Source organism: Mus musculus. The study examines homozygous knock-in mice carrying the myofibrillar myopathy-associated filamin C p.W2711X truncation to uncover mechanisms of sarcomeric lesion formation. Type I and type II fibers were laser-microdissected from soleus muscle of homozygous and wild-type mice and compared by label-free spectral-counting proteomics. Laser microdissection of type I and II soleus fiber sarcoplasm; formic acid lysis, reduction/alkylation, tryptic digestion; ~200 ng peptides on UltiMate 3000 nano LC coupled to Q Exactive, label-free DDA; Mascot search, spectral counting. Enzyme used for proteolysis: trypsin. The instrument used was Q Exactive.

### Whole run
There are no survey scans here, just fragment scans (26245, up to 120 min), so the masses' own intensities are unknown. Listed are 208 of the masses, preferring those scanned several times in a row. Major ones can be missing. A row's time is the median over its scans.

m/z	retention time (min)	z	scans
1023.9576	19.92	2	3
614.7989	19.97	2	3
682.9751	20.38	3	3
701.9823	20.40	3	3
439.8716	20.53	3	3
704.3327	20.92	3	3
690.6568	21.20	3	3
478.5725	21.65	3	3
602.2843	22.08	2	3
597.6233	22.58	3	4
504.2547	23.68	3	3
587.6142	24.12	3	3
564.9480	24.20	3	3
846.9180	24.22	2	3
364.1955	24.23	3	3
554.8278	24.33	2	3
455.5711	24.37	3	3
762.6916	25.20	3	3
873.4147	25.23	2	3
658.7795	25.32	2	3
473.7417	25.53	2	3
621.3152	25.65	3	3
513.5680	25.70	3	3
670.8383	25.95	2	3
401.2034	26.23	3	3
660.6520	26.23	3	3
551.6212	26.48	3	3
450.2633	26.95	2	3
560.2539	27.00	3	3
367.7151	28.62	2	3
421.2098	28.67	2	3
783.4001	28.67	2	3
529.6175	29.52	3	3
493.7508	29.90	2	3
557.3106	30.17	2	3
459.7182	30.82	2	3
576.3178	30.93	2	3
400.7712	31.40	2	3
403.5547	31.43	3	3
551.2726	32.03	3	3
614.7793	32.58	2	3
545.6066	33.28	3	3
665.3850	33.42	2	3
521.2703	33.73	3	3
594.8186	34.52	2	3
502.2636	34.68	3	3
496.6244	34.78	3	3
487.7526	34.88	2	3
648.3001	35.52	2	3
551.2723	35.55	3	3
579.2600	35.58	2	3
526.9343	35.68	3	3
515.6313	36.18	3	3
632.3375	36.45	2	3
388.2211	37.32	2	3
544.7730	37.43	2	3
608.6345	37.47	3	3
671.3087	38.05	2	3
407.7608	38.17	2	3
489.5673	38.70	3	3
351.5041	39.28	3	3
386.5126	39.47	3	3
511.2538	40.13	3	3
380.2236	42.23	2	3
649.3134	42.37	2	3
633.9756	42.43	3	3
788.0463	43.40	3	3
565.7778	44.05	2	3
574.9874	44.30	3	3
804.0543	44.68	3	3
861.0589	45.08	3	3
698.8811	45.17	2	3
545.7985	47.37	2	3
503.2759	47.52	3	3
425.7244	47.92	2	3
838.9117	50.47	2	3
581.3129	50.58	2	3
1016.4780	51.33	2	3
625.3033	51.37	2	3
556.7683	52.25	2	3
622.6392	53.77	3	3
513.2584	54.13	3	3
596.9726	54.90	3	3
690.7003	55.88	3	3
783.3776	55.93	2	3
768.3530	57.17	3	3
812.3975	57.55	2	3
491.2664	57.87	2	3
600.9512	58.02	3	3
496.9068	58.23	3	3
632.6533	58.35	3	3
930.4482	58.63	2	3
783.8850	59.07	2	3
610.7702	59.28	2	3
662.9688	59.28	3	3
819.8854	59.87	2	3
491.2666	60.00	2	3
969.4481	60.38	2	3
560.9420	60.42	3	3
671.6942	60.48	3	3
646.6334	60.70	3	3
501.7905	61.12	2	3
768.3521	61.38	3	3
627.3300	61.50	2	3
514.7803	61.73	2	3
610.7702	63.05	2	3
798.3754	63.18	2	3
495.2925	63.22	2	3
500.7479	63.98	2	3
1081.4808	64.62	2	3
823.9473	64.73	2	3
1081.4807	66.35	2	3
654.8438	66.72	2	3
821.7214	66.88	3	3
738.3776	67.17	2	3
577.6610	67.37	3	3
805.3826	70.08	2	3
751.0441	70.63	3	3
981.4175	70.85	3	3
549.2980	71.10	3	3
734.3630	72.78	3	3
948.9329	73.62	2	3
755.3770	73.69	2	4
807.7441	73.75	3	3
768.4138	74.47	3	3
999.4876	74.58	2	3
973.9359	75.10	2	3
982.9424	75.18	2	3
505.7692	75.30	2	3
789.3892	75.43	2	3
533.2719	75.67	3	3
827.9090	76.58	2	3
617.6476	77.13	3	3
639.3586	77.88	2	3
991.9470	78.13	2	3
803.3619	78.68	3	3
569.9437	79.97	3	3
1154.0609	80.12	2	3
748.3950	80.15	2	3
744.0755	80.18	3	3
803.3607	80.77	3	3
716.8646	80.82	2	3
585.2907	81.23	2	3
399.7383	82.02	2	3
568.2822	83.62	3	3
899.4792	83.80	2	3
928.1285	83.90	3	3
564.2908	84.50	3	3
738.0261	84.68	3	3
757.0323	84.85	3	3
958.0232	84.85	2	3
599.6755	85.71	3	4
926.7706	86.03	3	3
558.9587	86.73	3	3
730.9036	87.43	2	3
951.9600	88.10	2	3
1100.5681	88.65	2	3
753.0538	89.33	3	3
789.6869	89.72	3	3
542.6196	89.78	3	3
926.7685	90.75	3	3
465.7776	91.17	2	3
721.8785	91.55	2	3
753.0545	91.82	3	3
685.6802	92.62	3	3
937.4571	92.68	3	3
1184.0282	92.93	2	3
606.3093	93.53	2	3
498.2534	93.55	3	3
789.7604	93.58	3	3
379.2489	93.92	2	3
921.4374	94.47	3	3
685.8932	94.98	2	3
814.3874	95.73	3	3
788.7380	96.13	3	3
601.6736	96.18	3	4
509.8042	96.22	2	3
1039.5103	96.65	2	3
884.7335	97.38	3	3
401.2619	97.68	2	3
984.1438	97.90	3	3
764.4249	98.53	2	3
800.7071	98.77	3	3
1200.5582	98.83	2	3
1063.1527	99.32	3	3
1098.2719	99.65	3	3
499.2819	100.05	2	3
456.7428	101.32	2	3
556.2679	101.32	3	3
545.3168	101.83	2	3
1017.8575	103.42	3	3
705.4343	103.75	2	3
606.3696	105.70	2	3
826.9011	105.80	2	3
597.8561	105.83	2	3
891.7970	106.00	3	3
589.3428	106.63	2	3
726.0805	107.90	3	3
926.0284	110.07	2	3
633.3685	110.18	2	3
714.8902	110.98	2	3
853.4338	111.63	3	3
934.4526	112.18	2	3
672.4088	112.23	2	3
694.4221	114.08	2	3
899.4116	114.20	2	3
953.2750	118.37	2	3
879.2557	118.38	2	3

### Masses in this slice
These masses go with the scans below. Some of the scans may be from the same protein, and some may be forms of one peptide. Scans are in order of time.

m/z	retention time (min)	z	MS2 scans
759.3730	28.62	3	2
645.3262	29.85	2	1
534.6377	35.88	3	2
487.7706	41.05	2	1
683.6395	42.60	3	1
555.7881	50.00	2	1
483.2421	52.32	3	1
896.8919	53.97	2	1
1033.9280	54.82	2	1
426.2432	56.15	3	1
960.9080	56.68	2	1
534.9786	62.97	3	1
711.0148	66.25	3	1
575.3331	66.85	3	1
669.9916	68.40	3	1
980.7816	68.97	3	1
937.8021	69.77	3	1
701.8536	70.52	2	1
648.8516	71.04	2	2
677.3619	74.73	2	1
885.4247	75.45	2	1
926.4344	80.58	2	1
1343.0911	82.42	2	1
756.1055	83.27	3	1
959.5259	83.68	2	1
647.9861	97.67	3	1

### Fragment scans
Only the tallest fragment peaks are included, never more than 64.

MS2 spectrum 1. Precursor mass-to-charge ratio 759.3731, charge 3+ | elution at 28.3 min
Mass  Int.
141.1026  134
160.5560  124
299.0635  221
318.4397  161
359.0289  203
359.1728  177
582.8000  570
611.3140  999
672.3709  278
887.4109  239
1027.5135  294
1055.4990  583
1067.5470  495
Ranking: {"KEENEVSAPAPPPEEPNK[+57.0215]EK": 0.20, "KEENEVSAPAPPPEEPNKE[+57.0215]K": 0.15}
The doubt is over which residue is modified.
Assigned peaks (best match): y10²⁺ at 611.3140, y5 at 672.3709, b8 at 887.4109, y8 at 1027.5135, b10 at 1055.4990

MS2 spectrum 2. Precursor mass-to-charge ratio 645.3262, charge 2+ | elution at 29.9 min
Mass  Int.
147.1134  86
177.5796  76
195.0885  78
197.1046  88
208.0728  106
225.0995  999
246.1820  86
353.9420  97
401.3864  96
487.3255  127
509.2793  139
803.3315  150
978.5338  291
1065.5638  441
Ranking: {"SHSGK[+27.9949]YDLQVK": 0.80}
Assigned peaks: y1 at 147.1134, a2 at 197.1046, b2 at 225.0995, y2 at 246.1820, y4 at 487.3255, b7 at 803.3315, y8 at 978.5338, y9 at 1065.5638

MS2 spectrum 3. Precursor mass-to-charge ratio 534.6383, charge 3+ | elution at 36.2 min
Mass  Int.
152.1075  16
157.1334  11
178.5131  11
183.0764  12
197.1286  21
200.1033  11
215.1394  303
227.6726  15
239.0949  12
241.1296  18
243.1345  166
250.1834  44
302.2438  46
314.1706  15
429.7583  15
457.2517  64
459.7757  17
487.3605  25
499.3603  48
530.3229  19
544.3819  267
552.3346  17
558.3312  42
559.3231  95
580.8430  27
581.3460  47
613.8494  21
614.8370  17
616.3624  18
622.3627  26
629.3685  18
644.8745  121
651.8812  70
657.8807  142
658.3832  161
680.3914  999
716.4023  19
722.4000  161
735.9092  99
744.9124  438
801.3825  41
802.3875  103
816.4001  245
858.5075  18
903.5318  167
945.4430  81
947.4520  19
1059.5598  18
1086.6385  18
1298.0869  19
Ranking: {"LT[+27.9949]AGNALAFLGLERK": 0.35}
Assigned peaks: a2 at 215.1394, b2 at 243.1345, b3 at 314.1706, y11²⁺ at 616.3624, y12²⁺ at 644.8745, y13²⁺ at 680.3914, y14-H2O²⁺ at 735.9092, y14²⁺ at 744.9124

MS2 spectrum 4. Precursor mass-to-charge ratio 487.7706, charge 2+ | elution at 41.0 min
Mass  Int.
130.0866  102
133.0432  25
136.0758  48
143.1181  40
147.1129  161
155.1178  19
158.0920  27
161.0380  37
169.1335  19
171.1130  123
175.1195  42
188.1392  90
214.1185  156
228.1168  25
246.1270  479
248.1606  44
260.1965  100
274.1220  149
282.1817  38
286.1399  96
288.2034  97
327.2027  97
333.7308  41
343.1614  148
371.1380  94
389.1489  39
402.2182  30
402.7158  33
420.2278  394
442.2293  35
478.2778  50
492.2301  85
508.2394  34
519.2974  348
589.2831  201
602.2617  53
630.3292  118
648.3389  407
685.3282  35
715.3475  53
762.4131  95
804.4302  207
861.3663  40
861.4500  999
Ranking: {"LGK[+27.9949]EVC[+57.0215]LK": 0.90}
Assigned peaks: y1-NH3 at 130.0866, imm(C(cam)) at 133.0432, a2 at 143.1181, y1 at 147.1129, b2 at 171.1130, internal GK[+27.9949] at 214.1185, internal C[+57.0215]L-CO at 246.1270, y2 at 260.1965, internal C[+57.0215]L at 274.1220, internal K[+27.9949]E at 286.1399, b3 at 327.2027, internal GK[+27.9949]E at 343.1614, internal EVC[+57.0215]-H2O at 371.1380, internal EVC[+57.0215] at 389.1489, y3-H2O at 402.2182, y6²⁺ at 402.7158, y3 at 420.2278, internal GK[+27.9949]EV at 442.2293, y4 at 519.2974, y5-H2O at 630.3292, y5 at 648.3389, b6 at 715.3475, y6 at 804.4302, y7 at 861.4500

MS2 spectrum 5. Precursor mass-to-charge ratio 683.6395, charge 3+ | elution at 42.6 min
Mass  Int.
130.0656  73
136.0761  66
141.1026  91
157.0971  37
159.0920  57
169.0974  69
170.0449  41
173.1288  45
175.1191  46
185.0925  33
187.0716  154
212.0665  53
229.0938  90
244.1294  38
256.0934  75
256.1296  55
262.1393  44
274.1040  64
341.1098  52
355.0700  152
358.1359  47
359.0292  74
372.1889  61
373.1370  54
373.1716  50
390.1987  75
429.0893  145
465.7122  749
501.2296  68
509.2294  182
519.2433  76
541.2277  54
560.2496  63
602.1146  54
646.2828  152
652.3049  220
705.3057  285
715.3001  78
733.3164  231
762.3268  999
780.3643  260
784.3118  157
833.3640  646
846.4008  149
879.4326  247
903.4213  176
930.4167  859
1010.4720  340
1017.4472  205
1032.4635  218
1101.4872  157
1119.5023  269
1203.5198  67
Ranking: {"KDSEWSLGESPAGGEEQDK": 0.99}
Assigned peaks: internal PA-CO at 141.1026, internal SP-CO at 157.0971, imm(W) at 159.0920, internal PA at 169.0974, internal SP at 185.0925, internal GE at 187.0716, b2 at 244.1294, internal GES-H2O at 256.0934, internal SPA at 256.1296, y2 at 262.1393, internal GES at 274.1040, y3-H2O at 372.1889, internal EQD at 373.1370, y3-NH3 at 373.1716, y3 at 390.1987, y9²⁺ at 465.7122, y4-H2O at 501.2296, y10²⁺ at 509.2294, y4 at 519.2433, internal PAGGEE at 541.2277, b10²⁺ at 560.2496, b5 at 646.2828, y6 at 705.3057, b6-H2O at 715.3001, b6 at 733.3164, y7 at 762.3268, y8 at 833.3640, b7 at 846.4008, b8 at 903.4213, y9 at 930.4167, y10 at 1017.4472, b9 at 1032.4635, b10-H2O at 1101.4872, b10 at 1119.5023, y12 at 1203.5198
Likely also present: NNEMVQFNTDR, charge 2, m/z 684.30; its peaks: y1 at 175.1191, b2 at 229.0938, b3 at 358.1359, y5 at 652.3049, y6 at 780.3643, y7 at 879.4326, y8 at 1010.4720

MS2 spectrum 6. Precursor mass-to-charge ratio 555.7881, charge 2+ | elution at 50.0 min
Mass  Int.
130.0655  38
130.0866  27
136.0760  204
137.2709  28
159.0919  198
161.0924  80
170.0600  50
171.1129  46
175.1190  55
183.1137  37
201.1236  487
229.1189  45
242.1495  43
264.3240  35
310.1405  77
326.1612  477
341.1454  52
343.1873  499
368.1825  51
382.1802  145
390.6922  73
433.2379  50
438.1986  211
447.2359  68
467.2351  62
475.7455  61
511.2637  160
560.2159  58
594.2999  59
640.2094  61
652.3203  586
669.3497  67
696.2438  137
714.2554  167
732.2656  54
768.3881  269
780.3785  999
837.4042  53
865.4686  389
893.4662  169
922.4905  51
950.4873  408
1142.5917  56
Ranking: {"WRPPDQIGAA": 0.99}
Assigned peaks: imm(W) at 159.0919, y2 at 161.0924, internal IG at 171.1129, internal QI at 242.1495, internal PPD at 310.1405, b2-NH3 at 326.1612, internal PDQ at 341.1454, b2 at 343.1873, b6-NH3²⁺ at 382.1802, b6²⁺ at 390.6922, internal PPDQ at 438.1986, b7²⁺ at 447.2359, b8-NH3²⁺ at 467.2351, b8²⁺ at 475.7455, b9²⁺ at 511.2637, b5 at 652.3203, y8 at 768.3881, b6 at 780.3785, a7 at 865.4686, b7 at 893.4662, a8 at 922.4905, b8 at 950.4873

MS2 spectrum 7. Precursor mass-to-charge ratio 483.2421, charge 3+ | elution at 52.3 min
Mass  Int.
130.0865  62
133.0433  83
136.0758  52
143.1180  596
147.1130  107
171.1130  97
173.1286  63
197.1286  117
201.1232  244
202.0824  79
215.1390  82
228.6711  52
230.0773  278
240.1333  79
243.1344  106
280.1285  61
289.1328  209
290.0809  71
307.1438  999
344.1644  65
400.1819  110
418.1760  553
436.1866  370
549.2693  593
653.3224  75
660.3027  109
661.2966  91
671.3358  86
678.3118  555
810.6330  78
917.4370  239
Ranking: {"AVNDLGTVEIEC[+57.0215]K": 0.99}
Assigned peaks: y1-NH3 at 130.0865, imm(C(cam)) at 133.0433, a2 at 143.1180, y1 at 147.1130, b2 at 171.1130, internal TV-CO at 173.1286, internal TV at 201.1232, internal ND-CO at 202.0824, internal EI-CO at 215.1390, internal ND at 230.0773, internal EI at 243.1344, y2-H2O at 289.1328, internal EC[+57.0215] at 290.0809, y2 at 307.1438, b4 at 400.1819, y3-H2O at 418.1760, y3 at 436.1866, y4 at 549.2693, b7-H2O at 653.3224, y5-H2O at 660.3027, b7 at 671.3358, y5 at 678.3118, y8-H2O at 917.4370

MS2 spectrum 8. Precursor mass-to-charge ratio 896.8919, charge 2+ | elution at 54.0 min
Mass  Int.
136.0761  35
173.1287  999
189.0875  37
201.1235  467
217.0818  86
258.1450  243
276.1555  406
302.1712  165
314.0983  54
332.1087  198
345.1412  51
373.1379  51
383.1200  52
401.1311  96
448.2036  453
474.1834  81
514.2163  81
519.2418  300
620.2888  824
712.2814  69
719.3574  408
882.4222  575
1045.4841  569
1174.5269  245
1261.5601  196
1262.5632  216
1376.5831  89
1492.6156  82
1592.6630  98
Ranking: {"SLTDDSEYYVTAGDEK": 0.99}
Assigned peaks: imm(Y) at 136.0761, a2 at 173.1287, internal TD-CO at 189.0875, b2 at 201.1235, internal TD at 217.0818, y2-H2O at 258.1450, y2 at 276.1555, b3 at 302.1712, internal TDD-H2O at 314.0983, internal TDD at 332.1087, internal TAGD at 345.1412, internal AGDE at 373.1379, y4 at 448.2036, b5-H2O at 514.2163, y5 at 519.2418, y6 at 620.2888, y7 at 719.3574, y8 at 882.4222, y9 at 1045.4841, y10 at 1174.5269, y11 at 1261.5601, y11 M+1 at 1262.5632, y12 at 1376.5831, y14 at 1592.6630

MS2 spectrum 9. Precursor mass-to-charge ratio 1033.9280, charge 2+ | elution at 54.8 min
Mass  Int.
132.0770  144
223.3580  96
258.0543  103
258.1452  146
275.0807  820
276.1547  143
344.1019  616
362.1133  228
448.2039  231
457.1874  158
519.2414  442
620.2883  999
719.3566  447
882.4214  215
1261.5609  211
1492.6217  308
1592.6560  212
Against scan 8, this peptide measures about 274.07 Da heavier. Recurring here: that scan's y2, y4, y5, y6, y7, y8, y11 and y14.
Ranking: {"NC[+57.0215]SLTDDSEYYVTAGDEK": 0.99}
Assigned peaks: b2-NH3 at 258.0543, y2-H2O at 258.1452, b2 at 275.0807, y2 at 276.1547, b3-H2O at 344.1019, b3 at 362.1133, y4 at 448.2039, b4-H2O at 457.1874, y5 at 519.2414, y6 at 620.2883, y7 at 719.3566, y8 at 882.4214, y11 at 1261.5609, y14 at 1592.6560

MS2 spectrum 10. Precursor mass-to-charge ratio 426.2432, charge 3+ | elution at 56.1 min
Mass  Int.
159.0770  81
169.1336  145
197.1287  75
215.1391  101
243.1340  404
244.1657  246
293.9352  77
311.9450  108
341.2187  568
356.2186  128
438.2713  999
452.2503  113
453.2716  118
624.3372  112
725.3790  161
Ranking: {"LEIPVTGEPPPK": 0.99}
Assigned peaks: internal TG at 159.0770, internal PV-CO at 169.1336, internal PV at 197.1287, a2 at 215.1391, b2 at 243.1340, y2 at 244.1657, y3 at 341.2187, b3 at 356.2186, y4 at 438.2713, y9-H2O²⁺ at 452.2503, b4 at 453.2716, y6 at 624.3372, y7 at 725.3790

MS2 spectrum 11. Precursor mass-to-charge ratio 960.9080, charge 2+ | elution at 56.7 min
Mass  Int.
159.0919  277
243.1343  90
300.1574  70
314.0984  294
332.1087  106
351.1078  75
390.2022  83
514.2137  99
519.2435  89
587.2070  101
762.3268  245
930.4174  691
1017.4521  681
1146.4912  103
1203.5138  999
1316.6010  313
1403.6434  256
Relative to scan 5, the neutral mass is about 128.10 Da lighter. The peaks in common include that scan's y3, y4, y7, y9, y10 and y12.
Ranking: {"DSEWSLGESPAGGEEQDK": 0.99}
Assigned peaks: imm(W) at 159.0919, internal LGE at 300.1574, b3-H2O at 314.0984, b3 at 332.1087, y3 at 390.2022, y4 at 519.2435, b5-H2O at 587.2070, y7 at 762.3268, y9 at 930.4174, y10 at 1017.4521, y11 at 1146.4912, y12 at 1203.5138, y13 at 1316.6010, y14 at 1403.6434

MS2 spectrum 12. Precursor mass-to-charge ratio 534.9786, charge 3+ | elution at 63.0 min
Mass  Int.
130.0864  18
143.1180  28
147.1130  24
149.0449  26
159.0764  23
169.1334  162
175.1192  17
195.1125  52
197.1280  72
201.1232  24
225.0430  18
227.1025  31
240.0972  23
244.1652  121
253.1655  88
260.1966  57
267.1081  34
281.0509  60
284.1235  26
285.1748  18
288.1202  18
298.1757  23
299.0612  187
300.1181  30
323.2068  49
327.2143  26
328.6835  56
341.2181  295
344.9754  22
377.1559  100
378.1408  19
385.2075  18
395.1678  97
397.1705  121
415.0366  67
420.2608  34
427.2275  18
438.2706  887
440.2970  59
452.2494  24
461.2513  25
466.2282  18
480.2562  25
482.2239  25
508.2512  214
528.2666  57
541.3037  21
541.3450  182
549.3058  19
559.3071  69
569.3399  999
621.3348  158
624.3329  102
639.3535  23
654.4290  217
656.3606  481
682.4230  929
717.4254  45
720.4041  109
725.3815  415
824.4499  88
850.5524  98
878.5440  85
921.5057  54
Against scan 10, the neutral mass is about 326.21 Da heavier. Recurring here: that scan's y2, y3, y4, y6 and y7. Moved by the same mass: scan 10's b2 to 569.3399 (b4 here), b3 to 682.4230 (b5 here).
Ranking: {"[+57.0215]-LRLEIPVTGEPPPK": 0.70}
Assigned peaks: y1-NH3 at 130.0864, a1 at 143.1180, y1 at 147.1130, internal TG at 159.0764, internal PV-CO at 169.1334, internal PP at 195.1125, internal PV at 197.1280, internal VT at 201.1232, internal EP at 227.1025, y2 at 244.1652, internal GEP at 284.1235, b4²⁺ at 285.1748, internal TGE at 288.1202, internal PVT at 298.1757, y3-H2O at 323.2068, b2 at 327.2143, y3 at 341.2181, y4-H2O at 420.2608, y4 at 438.2706, b3 at 440.2970, y9-H2O²⁺ at 452.2494, y9²⁺ at 461.2513, a4 at 541.3450, y5-H2O at 549.3058, b4 at 569.3399, y6 at 624.3329, a5 at 654.4290, b5 at 682.4230, b13-NH3²⁺ at 720.4041, y7 at 725.3815, y8 at 824.4499, a7 at 850.5524, b7 at 878.5440, y9 at 921.5057

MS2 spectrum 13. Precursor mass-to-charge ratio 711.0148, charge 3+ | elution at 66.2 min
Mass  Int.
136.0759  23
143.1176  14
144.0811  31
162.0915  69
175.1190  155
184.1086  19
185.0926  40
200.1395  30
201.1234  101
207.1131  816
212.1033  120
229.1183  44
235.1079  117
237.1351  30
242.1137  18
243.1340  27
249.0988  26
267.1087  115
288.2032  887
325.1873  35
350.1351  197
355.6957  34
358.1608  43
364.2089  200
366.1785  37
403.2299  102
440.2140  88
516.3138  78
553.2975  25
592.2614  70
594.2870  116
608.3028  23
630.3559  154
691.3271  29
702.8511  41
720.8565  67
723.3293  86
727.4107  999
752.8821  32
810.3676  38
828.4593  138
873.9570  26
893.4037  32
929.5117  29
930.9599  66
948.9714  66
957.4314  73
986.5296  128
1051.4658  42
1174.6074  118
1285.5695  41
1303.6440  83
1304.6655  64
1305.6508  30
Ranking: {"SFDLEVHESTGTTPNIDIR": 0.99}
Assigned peaks: y1 at 175.1190, internal PN-CO at 184.1086, internal DL-CO at 201.1234, a2 at 207.1131, internal PN at 212.1033, internal DL at 229.1183, b2 at 235.1079, internal VH at 237.1351, internal LE at 243.1340, internal HE-H2O at 249.0988, internal HE at 267.1087, y2 at 288.2032, internal PNI at 325.1873, b3 at 350.1351, y6-NH3²⁺ at 355.6957, internal DLE at 358.1608, y6²⁺ at 364.2089, internal EVH at 366.1785, y3 at 403.2299, internal PNID at 440.2140, y4 at 516.3138, internal PNIDI at 553.2975, b5 at 592.2614, y5 at 630.3559, b6 at 691.3271, y13²⁺ at 720.8565, y6 at 727.4107, y7 at 828.4593, y8 at 929.5117, y17²⁺ at 948.9714, b8 at 957.4314, y9 at 986.5296, y11 at 1174.6074, b12-H2O at 1285.5695, y12 at 1303.6440

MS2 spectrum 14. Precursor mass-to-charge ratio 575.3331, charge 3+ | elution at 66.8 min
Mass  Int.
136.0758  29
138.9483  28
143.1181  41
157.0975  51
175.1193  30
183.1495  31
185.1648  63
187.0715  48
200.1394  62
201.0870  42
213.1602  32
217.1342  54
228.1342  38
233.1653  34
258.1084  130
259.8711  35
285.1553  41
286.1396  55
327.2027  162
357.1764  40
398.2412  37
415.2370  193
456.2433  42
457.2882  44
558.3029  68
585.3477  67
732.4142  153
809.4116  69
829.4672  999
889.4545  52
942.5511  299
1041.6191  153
Ranking: {"VGEAVNLVIPFQGKPR": 0.99}
Assigned peaks: b2 at 157.0975, y1 at 175.1193, internal LV-CO at 185.1648, internal GE at 187.0715, internal NL-CO at 200.1394, internal EA at 201.0870, internal LV at 213.1602, internal NL at 228.1342, internal GEA at 258.1084, internal AVN at 285.1553, b3 at 286.1396, internal VNL at 327.2027, b4 at 357.1764, internal AVNL at 398.2412, y7²⁺ at 415.2370, b5 at 456.2433, y4 at 457.2882, internal PFQGK at 558.3029, y5 at 585.3477, y6 at 732.4142, y7 at 829.4672, y8 at 942.5511, y9 at 1041.6191

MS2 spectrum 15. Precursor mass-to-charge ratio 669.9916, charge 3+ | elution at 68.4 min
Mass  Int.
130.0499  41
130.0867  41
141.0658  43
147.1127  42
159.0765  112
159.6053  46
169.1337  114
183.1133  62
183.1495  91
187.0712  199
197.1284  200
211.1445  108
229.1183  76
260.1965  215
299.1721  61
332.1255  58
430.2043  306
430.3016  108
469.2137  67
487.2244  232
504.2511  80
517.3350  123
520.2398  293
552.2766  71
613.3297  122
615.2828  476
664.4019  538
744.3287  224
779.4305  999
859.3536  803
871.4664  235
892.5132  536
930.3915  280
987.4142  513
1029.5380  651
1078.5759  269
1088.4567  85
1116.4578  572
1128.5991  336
Ranking: {"RSGEGQEDAGELDFSGLLK": 0.99}
Assigned peaks: y1-NH3 at 130.0867, y1 at 147.1127, internal GE-CO at 159.0765, internal GE at 187.0712, internal LD at 229.1183, y2 at 260.1965, b4 at 430.2043, y4 at 430.3016, b5-H2O at 469.2137, b5 at 487.2244, y5 at 517.3350, b6 at 615.2828, y6 at 664.4019, b7 at 744.3287, y7 at 779.4305, b8 at 859.3536, y8 at 892.5132, b9 at 930.3915, b10 at 987.4142, y10 at 1078.5759, a11 at 1088.4567, b11 at 1116.4578

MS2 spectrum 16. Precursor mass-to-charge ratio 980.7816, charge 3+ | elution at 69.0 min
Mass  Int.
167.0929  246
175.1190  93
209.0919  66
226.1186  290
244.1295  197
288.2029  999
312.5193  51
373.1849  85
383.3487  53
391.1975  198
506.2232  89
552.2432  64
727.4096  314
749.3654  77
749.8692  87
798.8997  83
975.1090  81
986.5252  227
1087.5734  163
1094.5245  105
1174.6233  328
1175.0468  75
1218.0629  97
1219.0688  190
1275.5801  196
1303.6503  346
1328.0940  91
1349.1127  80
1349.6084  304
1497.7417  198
Compared with scan 13, this peptide measures about 809.30 Da heavier. Shared peaks include that scan's y1, y2, y6, y9 and y12.
Ranking: {"DKFDSC[+57.0215]SFDLEVH[+57.0215]ESTGTTPNIDIR": 0.90}
Assigned peaks: y1 at 175.1190, b2-H2O at 226.1186, b2 at 244.1295, y2 at 288.2029, b3-H2O at 373.1849, b3 at 391.1975, b4 at 506.2232, internal EVH[+57.0215]E at 552.2432, y6 at 727.4096, y13²⁺ at 749.3654, y13²⁺ M+1 at 749.8692, y14²⁺ at 798.8997, p-NH3³⁺ at 975.1090, y9 at 986.5252, y10 at 1087.5734, y19²⁺ at 1094.5245, y21²⁺ at 1218.0629, y22²⁺ at 1275.5801, y12 at 1303.6503, y23²⁺ at 1349.1127, y13 at 1497.7417

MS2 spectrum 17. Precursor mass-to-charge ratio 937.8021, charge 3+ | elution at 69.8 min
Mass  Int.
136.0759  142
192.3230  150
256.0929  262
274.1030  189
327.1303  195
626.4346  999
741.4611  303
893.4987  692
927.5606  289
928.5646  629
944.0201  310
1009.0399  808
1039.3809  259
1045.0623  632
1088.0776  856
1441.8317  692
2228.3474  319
Ranking: {"ADSAEYSAMTTGGQSSAK[+27.9949]LSVDLRPLK": 0.35}
Assigned peaks: imm(Y) at 136.0759, b3-H2O at 256.0929, b3 at 274.1030, b4-H2O at 327.1303, y5 at 626.4346, y6 at 741.4611, y8 at 927.5606, y19²⁺ at 1009.0399, y21²⁺ at 1088.0776, y13 at 1441.8317

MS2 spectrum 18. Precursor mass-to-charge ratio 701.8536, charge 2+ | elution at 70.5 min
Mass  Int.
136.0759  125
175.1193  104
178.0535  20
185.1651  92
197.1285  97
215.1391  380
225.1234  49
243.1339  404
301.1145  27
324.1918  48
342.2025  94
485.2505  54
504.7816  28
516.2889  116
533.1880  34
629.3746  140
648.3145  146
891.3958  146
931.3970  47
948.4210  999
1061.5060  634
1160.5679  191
Ranking: {"ELVIGNEYYFR": 0.99}
Assigned peaks: imm(Y) at 136.0759, y1 at 175.1193, a2 at 215.1391, b2-H2O at 225.1234, b2 at 243.1339, internal GNE at 301.1145, b3-H2O at 324.1918, b3 at 342.2025, y3 at 485.2505, y4 at 648.3145, y6 at 891.3958, y7-NH3 at 931.3970, y7 at 948.4210, y8 at 1061.5060, y9 at 1160.5679

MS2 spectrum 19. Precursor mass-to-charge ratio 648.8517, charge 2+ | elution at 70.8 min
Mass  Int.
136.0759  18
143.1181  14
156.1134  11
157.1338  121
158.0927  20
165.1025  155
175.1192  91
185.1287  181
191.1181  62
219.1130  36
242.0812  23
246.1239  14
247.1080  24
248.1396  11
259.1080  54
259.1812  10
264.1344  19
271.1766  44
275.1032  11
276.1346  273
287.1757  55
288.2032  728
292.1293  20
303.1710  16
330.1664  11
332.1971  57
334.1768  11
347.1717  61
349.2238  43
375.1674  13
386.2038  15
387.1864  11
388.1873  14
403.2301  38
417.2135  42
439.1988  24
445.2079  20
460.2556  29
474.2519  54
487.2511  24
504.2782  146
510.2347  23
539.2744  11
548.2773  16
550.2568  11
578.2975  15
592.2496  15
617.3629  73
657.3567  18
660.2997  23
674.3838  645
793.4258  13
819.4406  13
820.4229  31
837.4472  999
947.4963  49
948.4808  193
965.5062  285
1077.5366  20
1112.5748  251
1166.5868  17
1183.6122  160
Ranking: {"IAFQYGITDLR": 0.99}
Assigned peaks: imm(Y) at 136.0759, a2 at 157.1338, y1-NH3 at 158.0927, y1 at 175.1192, b2 at 185.1287, internal AF-CO at 191.1181, internal AF at 219.1130, internal FQ-CO at 248.1396, internal QY-CO at 264.1344, y2-NH3 at 271.1766, internal FQ at 276.1346, y2 at 288.2032, internal QY at 292.1293, internal ITD at 330.1664, b3 at 332.1971, internal YGI at 334.1768, internal AFQ at 347.1717, y3-NH3 at 386.2038, internal GITD at 387.1864, y3 at 403.2301, internal FQY at 439.1988, b4 at 460.2556, y8-H2O²⁺ at 474.2519, y4-NH3 at 487.2511, y4 at 504.2782, internal AFQY at 510.2347, y9-NH3²⁺ at 548.2773, y5 at 617.3629, y6-NH3 at 657.3567, y6 at 674.3838, b7 at 793.4258, y7-H2O at 819.4406, y7-NH3 at 820.4229, y7 at 837.4472, y8-H2O at 947.4963, y8-NH3 at 948.4808, y8 at 965.5062, y9 at 1112.5748, y10-NH3 at 1166.5868, y10 at 1183.6122

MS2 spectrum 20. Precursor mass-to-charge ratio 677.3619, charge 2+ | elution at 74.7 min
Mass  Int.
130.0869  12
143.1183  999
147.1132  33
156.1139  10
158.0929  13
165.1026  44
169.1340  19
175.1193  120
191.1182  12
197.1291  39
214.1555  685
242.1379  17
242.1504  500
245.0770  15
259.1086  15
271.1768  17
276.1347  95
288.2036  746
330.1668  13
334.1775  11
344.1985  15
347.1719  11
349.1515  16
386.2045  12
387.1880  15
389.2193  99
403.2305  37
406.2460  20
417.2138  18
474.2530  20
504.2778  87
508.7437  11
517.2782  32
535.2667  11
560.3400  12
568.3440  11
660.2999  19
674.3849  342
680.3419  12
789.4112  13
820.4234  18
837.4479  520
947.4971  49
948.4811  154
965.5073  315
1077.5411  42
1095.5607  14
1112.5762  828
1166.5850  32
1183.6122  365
Against scan 19, the neutral mass is about 57.02 Da heavier. Recurring here: scan 19's y2, y3, y4, y6, y7, y8, y9 and y10. Shifted by that mass: that scan's b2 to 242.1504, b3 to 389.2193, b4 to 517.2782.
Ranking: {"[+57.0215]-IAFQYGITDLR": 0.85}
Assigned peaks: a1 at 143.1183, y1-NH3 at 158.0929, y1 at 175.1193, a2 at 214.1555, b2 at 242.1504, y2-NH3 at 271.1768, internal FQ at 276.1347, y2 at 288.2036, internal ITD at 330.1668, internal YGI at 334.1775, internal AFQ at 347.1719, internal QYG at 349.1515, y3-NH3 at 386.2045, internal GITD at 387.1880, b3 at 389.2193, y3 at 403.2305, y8-H2O²⁺ at 474.2530, y4 at 504.2778, b4 at 517.2782, y6 at 674.3849, b5 at 680.3419, y7-NH3 at 820.4234, y7 at 837.4479, y8-H2O at 947.4971, y8-NH3 at 948.4811, y8 at 965.5073, y9 at 1112.5762, y10-NH3 at 1166.5850, y10 at 1183.6122

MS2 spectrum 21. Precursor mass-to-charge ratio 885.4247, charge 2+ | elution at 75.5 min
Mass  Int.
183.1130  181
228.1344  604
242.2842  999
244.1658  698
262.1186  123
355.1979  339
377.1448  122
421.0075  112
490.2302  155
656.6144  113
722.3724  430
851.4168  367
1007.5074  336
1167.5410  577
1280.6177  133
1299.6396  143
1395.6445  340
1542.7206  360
Ranking: {"LNFDLC[+57.0215]K[+27.9949]ETTFEPK": 0.90}
Assigned peaks: b2 at 228.1344, y2 at 244.1658, internal NF at 262.1186, y3-H2O at 355.1979, internal NFD at 377.1448, b4 at 490.2302, y6 at 722.3724, y7 at 851.4168, y8 at 1007.5074, y9 at 1167.5410, y10 at 1280.6177, y11 at 1395.6445, y12 at 1542.7206

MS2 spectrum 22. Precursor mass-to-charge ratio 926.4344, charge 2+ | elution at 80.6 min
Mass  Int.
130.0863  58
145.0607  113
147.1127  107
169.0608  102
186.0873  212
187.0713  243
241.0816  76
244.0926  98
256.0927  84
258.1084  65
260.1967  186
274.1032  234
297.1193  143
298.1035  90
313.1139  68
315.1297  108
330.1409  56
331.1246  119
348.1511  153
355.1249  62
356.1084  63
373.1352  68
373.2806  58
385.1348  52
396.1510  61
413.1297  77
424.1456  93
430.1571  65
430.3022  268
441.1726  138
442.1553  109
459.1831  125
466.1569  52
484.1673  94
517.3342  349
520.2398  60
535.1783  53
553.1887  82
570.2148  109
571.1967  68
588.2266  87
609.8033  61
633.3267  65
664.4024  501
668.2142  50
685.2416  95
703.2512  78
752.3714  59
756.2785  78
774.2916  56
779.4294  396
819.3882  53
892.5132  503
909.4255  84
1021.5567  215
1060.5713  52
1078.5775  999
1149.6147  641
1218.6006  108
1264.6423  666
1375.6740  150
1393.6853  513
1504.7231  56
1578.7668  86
Against scan 15, the neutral mass is about 156.10 Da lighter. Shared peaks include scan 15's y1, y2, y4, y5, y6, y7, y8 and y10. Moved by the same mass: scan 15's b4 to 274.1032 (b3 here), b5 to 331.1246 (b4 here), b6 to 459.1831 (b5 here), b7 to 588.2266 (b6 here), b8 to 703.2512 (b7 here).
Ranking: {"SGEGQEDAGELDFSGLLK": 0.99}
Assigned peaks: y1-NH3 at 130.0863, b2 at 145.0607, y1 at 147.1127, internal GE-H2O at 169.0608, internal GQ at 186.0873, internal GE at 187.0713, internal GEG at 244.0926, b3-H2O at 256.0927, internal QE at 258.1084, y2 at 260.1967, b3 at 274.1032, internal EGQ-H2O at 297.1193, b4-H2O at 313.1139, internal EGQ at 315.1297, b4 at 331.1246, internal QED-H2O at 355.1249, internal QED at 373.1352, y3 at 373.2806, internal GQED at 430.1571, y4 at 430.3022, b5-H2O at 441.1726, b5-NH3 at 442.1553, b5 at 459.1831, y5 at 517.3342, b6-H2O at 570.2148, b6-NH3 at 571.1967, b6 at 588.2266, y6 at 664.4024, b7-H2O at 685.2416, b7 at 703.2512, y14-H2O²⁺ at 752.3714, b8-H2O at 756.2785, b8 at 774.2916, y7 at 779.4294, y8 at 892.5132, y9 at 1021.5567, y10-H2O at 1060.5713, y10 at 1078.5775, y11 at 1149.6147, y12 at 1264.6423, y13-H2O at 1375.6740, y13 at 1393.6853, y14-NH3 at 1504.7231, y15 at 1578.7668

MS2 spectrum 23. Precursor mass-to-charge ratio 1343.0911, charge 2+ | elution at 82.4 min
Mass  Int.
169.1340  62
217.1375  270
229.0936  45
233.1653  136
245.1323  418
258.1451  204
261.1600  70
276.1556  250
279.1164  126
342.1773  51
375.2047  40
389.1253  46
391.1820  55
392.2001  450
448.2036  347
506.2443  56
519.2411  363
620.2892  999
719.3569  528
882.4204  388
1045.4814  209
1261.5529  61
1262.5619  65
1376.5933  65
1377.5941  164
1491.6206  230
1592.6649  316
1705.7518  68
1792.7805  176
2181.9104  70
Compared with scan 9, this peptide measures about 618.33 Da heavier. Recurring here: scan 9's y2, y4, y5, y6, y7, y8, y11 and y14.
Ranking: {"IMFINNC[+57.0215]SLTDDSEYYVTAGDEK": 0.99}
Assigned peaks: a2 at 217.1375, internal NN at 229.0936, internal FI-CO at 233.1653, b2 at 245.1323, y2-H2O at 258.1451, internal FI at 261.1600, y2 at 276.1556, internal MF at 279.1164, internal INN at 342.1773, internal FIN at 375.2047, internal NNC[+57.0215] at 389.1253, y3 at 391.1820, b3 at 392.2001, y4 at 448.2036, internal MFIN at 506.2443, y5 at 519.2411, y6 at 620.2892, y7 at 719.3569, y8 at 882.4204, y9 at 1045.4814, y11 at 1261.5529, y11 M+1 at 1262.5619, y12 at 1376.5933, y13 at 1491.6206, y14 at 1592.6649, y15 at 1705.7518, y16 at 1792.7805

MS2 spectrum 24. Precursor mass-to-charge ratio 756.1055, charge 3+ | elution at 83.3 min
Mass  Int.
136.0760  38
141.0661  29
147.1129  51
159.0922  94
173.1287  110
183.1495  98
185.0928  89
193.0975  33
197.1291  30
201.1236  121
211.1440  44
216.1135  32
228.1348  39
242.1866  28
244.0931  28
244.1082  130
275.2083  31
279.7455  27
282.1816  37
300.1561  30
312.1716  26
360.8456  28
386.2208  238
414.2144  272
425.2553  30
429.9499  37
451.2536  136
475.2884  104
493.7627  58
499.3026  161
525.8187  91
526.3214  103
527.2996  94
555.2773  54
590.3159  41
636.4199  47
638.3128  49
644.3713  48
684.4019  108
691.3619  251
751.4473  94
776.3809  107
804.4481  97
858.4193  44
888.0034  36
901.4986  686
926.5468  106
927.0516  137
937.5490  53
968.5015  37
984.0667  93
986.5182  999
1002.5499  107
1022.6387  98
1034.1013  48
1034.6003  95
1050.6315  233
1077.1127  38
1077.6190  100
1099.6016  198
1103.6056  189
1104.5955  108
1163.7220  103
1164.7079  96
Ranking: {"LSVDLRPLK[+27.9949]ITTPLTDQTVK": 0.90}
Assigned peaks: y1 at 147.1129, a2 at 173.1287, b2 at 201.1236, b3-H2O at 282.1816, internal TTP at 300.1561, y8²⁺ at 451.2536, y4 at 475.2884, b9²⁺ at 525.8187, b9²⁺ M+1 at 526.3214, internal PLTDQ at 555.2773, y5 at 590.3159, b6 at 684.4019, y6 at 691.3619, y7 at 804.4481, b16-NH3²⁺ at 888.0034, y8 at 901.4986, y16²⁺ at 926.5468, y16²⁺ M+1 at 927.0516, y17²⁺ at 984.0667, y9 at 1002.5499, a9 at 1022.6387, b9 at 1050.6315, y19²⁺ at 1077.1127, y10 at 1103.6056, b10 at 1163.7220

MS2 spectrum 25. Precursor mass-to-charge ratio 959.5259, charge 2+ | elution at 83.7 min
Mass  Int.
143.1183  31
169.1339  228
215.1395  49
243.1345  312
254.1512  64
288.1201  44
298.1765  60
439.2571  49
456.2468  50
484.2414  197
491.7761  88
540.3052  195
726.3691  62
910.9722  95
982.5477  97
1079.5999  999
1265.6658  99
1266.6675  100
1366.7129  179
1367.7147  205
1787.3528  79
Ranking: {"LEIPVTGEPPPK[+27.9949]AIWSR": 0.35}
Assigned peaks: a2 at 215.1395, b2 at 243.1345, internal PK[+27.9949] at 254.1512, internal TGE at 288.1201, internal PVT at 298.1765, internal EIPV at 439.2571, internal PVTGE at 484.2414, y8²⁺ at 491.7761, y9²⁺ at 540.3052, y8 at 982.5477, y9 at 1079.5999, y11 at 1265.6658, y11 M+1 at 1266.6675, y12 at 1366.7129, y12 M+1 at 1367.7147

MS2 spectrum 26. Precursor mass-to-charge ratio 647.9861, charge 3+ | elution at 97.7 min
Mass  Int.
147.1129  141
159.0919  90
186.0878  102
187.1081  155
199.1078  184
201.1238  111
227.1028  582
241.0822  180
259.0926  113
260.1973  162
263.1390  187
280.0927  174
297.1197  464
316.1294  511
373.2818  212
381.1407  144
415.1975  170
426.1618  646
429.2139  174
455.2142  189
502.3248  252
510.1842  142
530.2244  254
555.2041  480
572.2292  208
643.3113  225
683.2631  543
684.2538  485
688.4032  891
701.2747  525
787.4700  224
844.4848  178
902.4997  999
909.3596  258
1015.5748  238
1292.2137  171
Ranking: {"[+57.0215]-QQEEEPEIDVWELLK": 0.70}
Assigned peaks: y1 at 147.1129, imm(W) at 159.0919, b1 at 186.0878, internal EP-CO at 199.1078, internal EP at 227.1028, internal EE-H2O at 241.0822, internal EE at 259.0926, y2 at 260.1973, b2-NH3 at 297.1197, internal WE at 316.1294, y3 at 373.2818, a3 at 415.1975, b3-NH3 at 426.1618, internal WEL at 429.2139, internal PEID at 455.2142, y4 at 502.3248, internal DVWE at 530.2244, b4-NH3 at 555.2041, b4 at 572.2292, b5-H2O at 683.2631, b5-NH3 at 684.2538, y5 at 688.4032, b5 at 701.2747, y6 at 787.4700, y7 at 902.4997, b7-H2O at 909.3596, y8 at 1015.5748

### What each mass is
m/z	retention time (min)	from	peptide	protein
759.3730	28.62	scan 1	KEENEVSAPAPPPEEPNK[+57.0215]EK (only a guess)	Mybpc1, if the peptide is right
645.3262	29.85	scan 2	SHSGK[+27.9949]YDLQVK (uncertain)	Mybpc1, if the peptide is right
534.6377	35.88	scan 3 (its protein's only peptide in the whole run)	LT[+27.9949]AGNALAFLGLERK (only a guess)	Acmsd, if the peptide is right (rests on one peptide)
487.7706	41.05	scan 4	LGK[+27.9949]EVC[+57.0215]LK	Mybpc1
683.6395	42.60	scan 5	KDSEWSLGESPAGGEEQDK	a variant or close relative of Mybpc1
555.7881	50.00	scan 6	WRPPDQIGAA	Mybpc1
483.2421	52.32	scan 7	AVNDLGTVEIEC[+57.0215]K	Mybpc1
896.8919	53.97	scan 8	SLTDDSEYYVTAGDEK	Mybpc1
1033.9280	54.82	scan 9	NC[+57.0215]SLTDDSEYYVTAGDEK	Mybpc1
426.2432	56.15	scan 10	LEIPVTGEPPPK	Mybpc1
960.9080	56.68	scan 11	DSEWSLGESPAGGEEQDK	a variant or close relative of Mybpc1
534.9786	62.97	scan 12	[+57.0215]-LRLEIPVTGEPPPK (uncertain)	Mybpc1, if the peptide is right
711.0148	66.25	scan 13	SFDLEVHESTGTTPNIDIR	Mybpc1
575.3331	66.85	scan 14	VGEAVNLVIPFQGKPR	Mybpc1
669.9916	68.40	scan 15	RSGEGQEDAGELDFSGLLK	Mybpc1
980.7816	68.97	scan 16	DKFDSC[+57.0215]SFDLEVH[+57.0215]ESTGTTPNIDIR	Mybpc1
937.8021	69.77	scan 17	ADSAEYSAMTTGGQSSAK[+27.9949]LSVDLRPLK (only a guess)	Mybpc1, if the peptide is right
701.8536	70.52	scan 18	ELVIGNEYYFR	Mybpc1
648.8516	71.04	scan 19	IAFQYGITDLR	Mybpc1
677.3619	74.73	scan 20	[+57.0215]-IAFQYGITDLR	Mybpc1
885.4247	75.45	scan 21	LNFDLC[+57.0215]K[+27.9949]ETTFEPK	Mybpc1
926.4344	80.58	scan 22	SGEGQEDAGELDFSGLLK	Mybpc1
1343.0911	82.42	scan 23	IMFINNC[+57.0215]SLTDDSEYYVTAGDEK	Mybpc1
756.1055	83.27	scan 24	LSVDLRPLK[+27.9949]ITTPLTDQTVK	Mybpc1
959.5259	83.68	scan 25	LEIPVTGEPPPK[+27.9949]AIWSR (only a guess)	Mybpc1, if the peptide is right
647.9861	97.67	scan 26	[+57.0215]-QQEEEPEIDVWELLK (uncertain)	Mybpc1, if the peptide is right

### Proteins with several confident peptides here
- Scans 4, 5, 6, 7, 8, 9, 10, 11, 13, 14, 15, 16, 18, 19, 20, 21, 22, 23 and 24: 18 peptides of Myosin-binding protein C, slow-type (Mybpc1, Q6P6L5) or of its close relatives. Scans 1, 2, 12, 17, 25 and 26 may belong here too.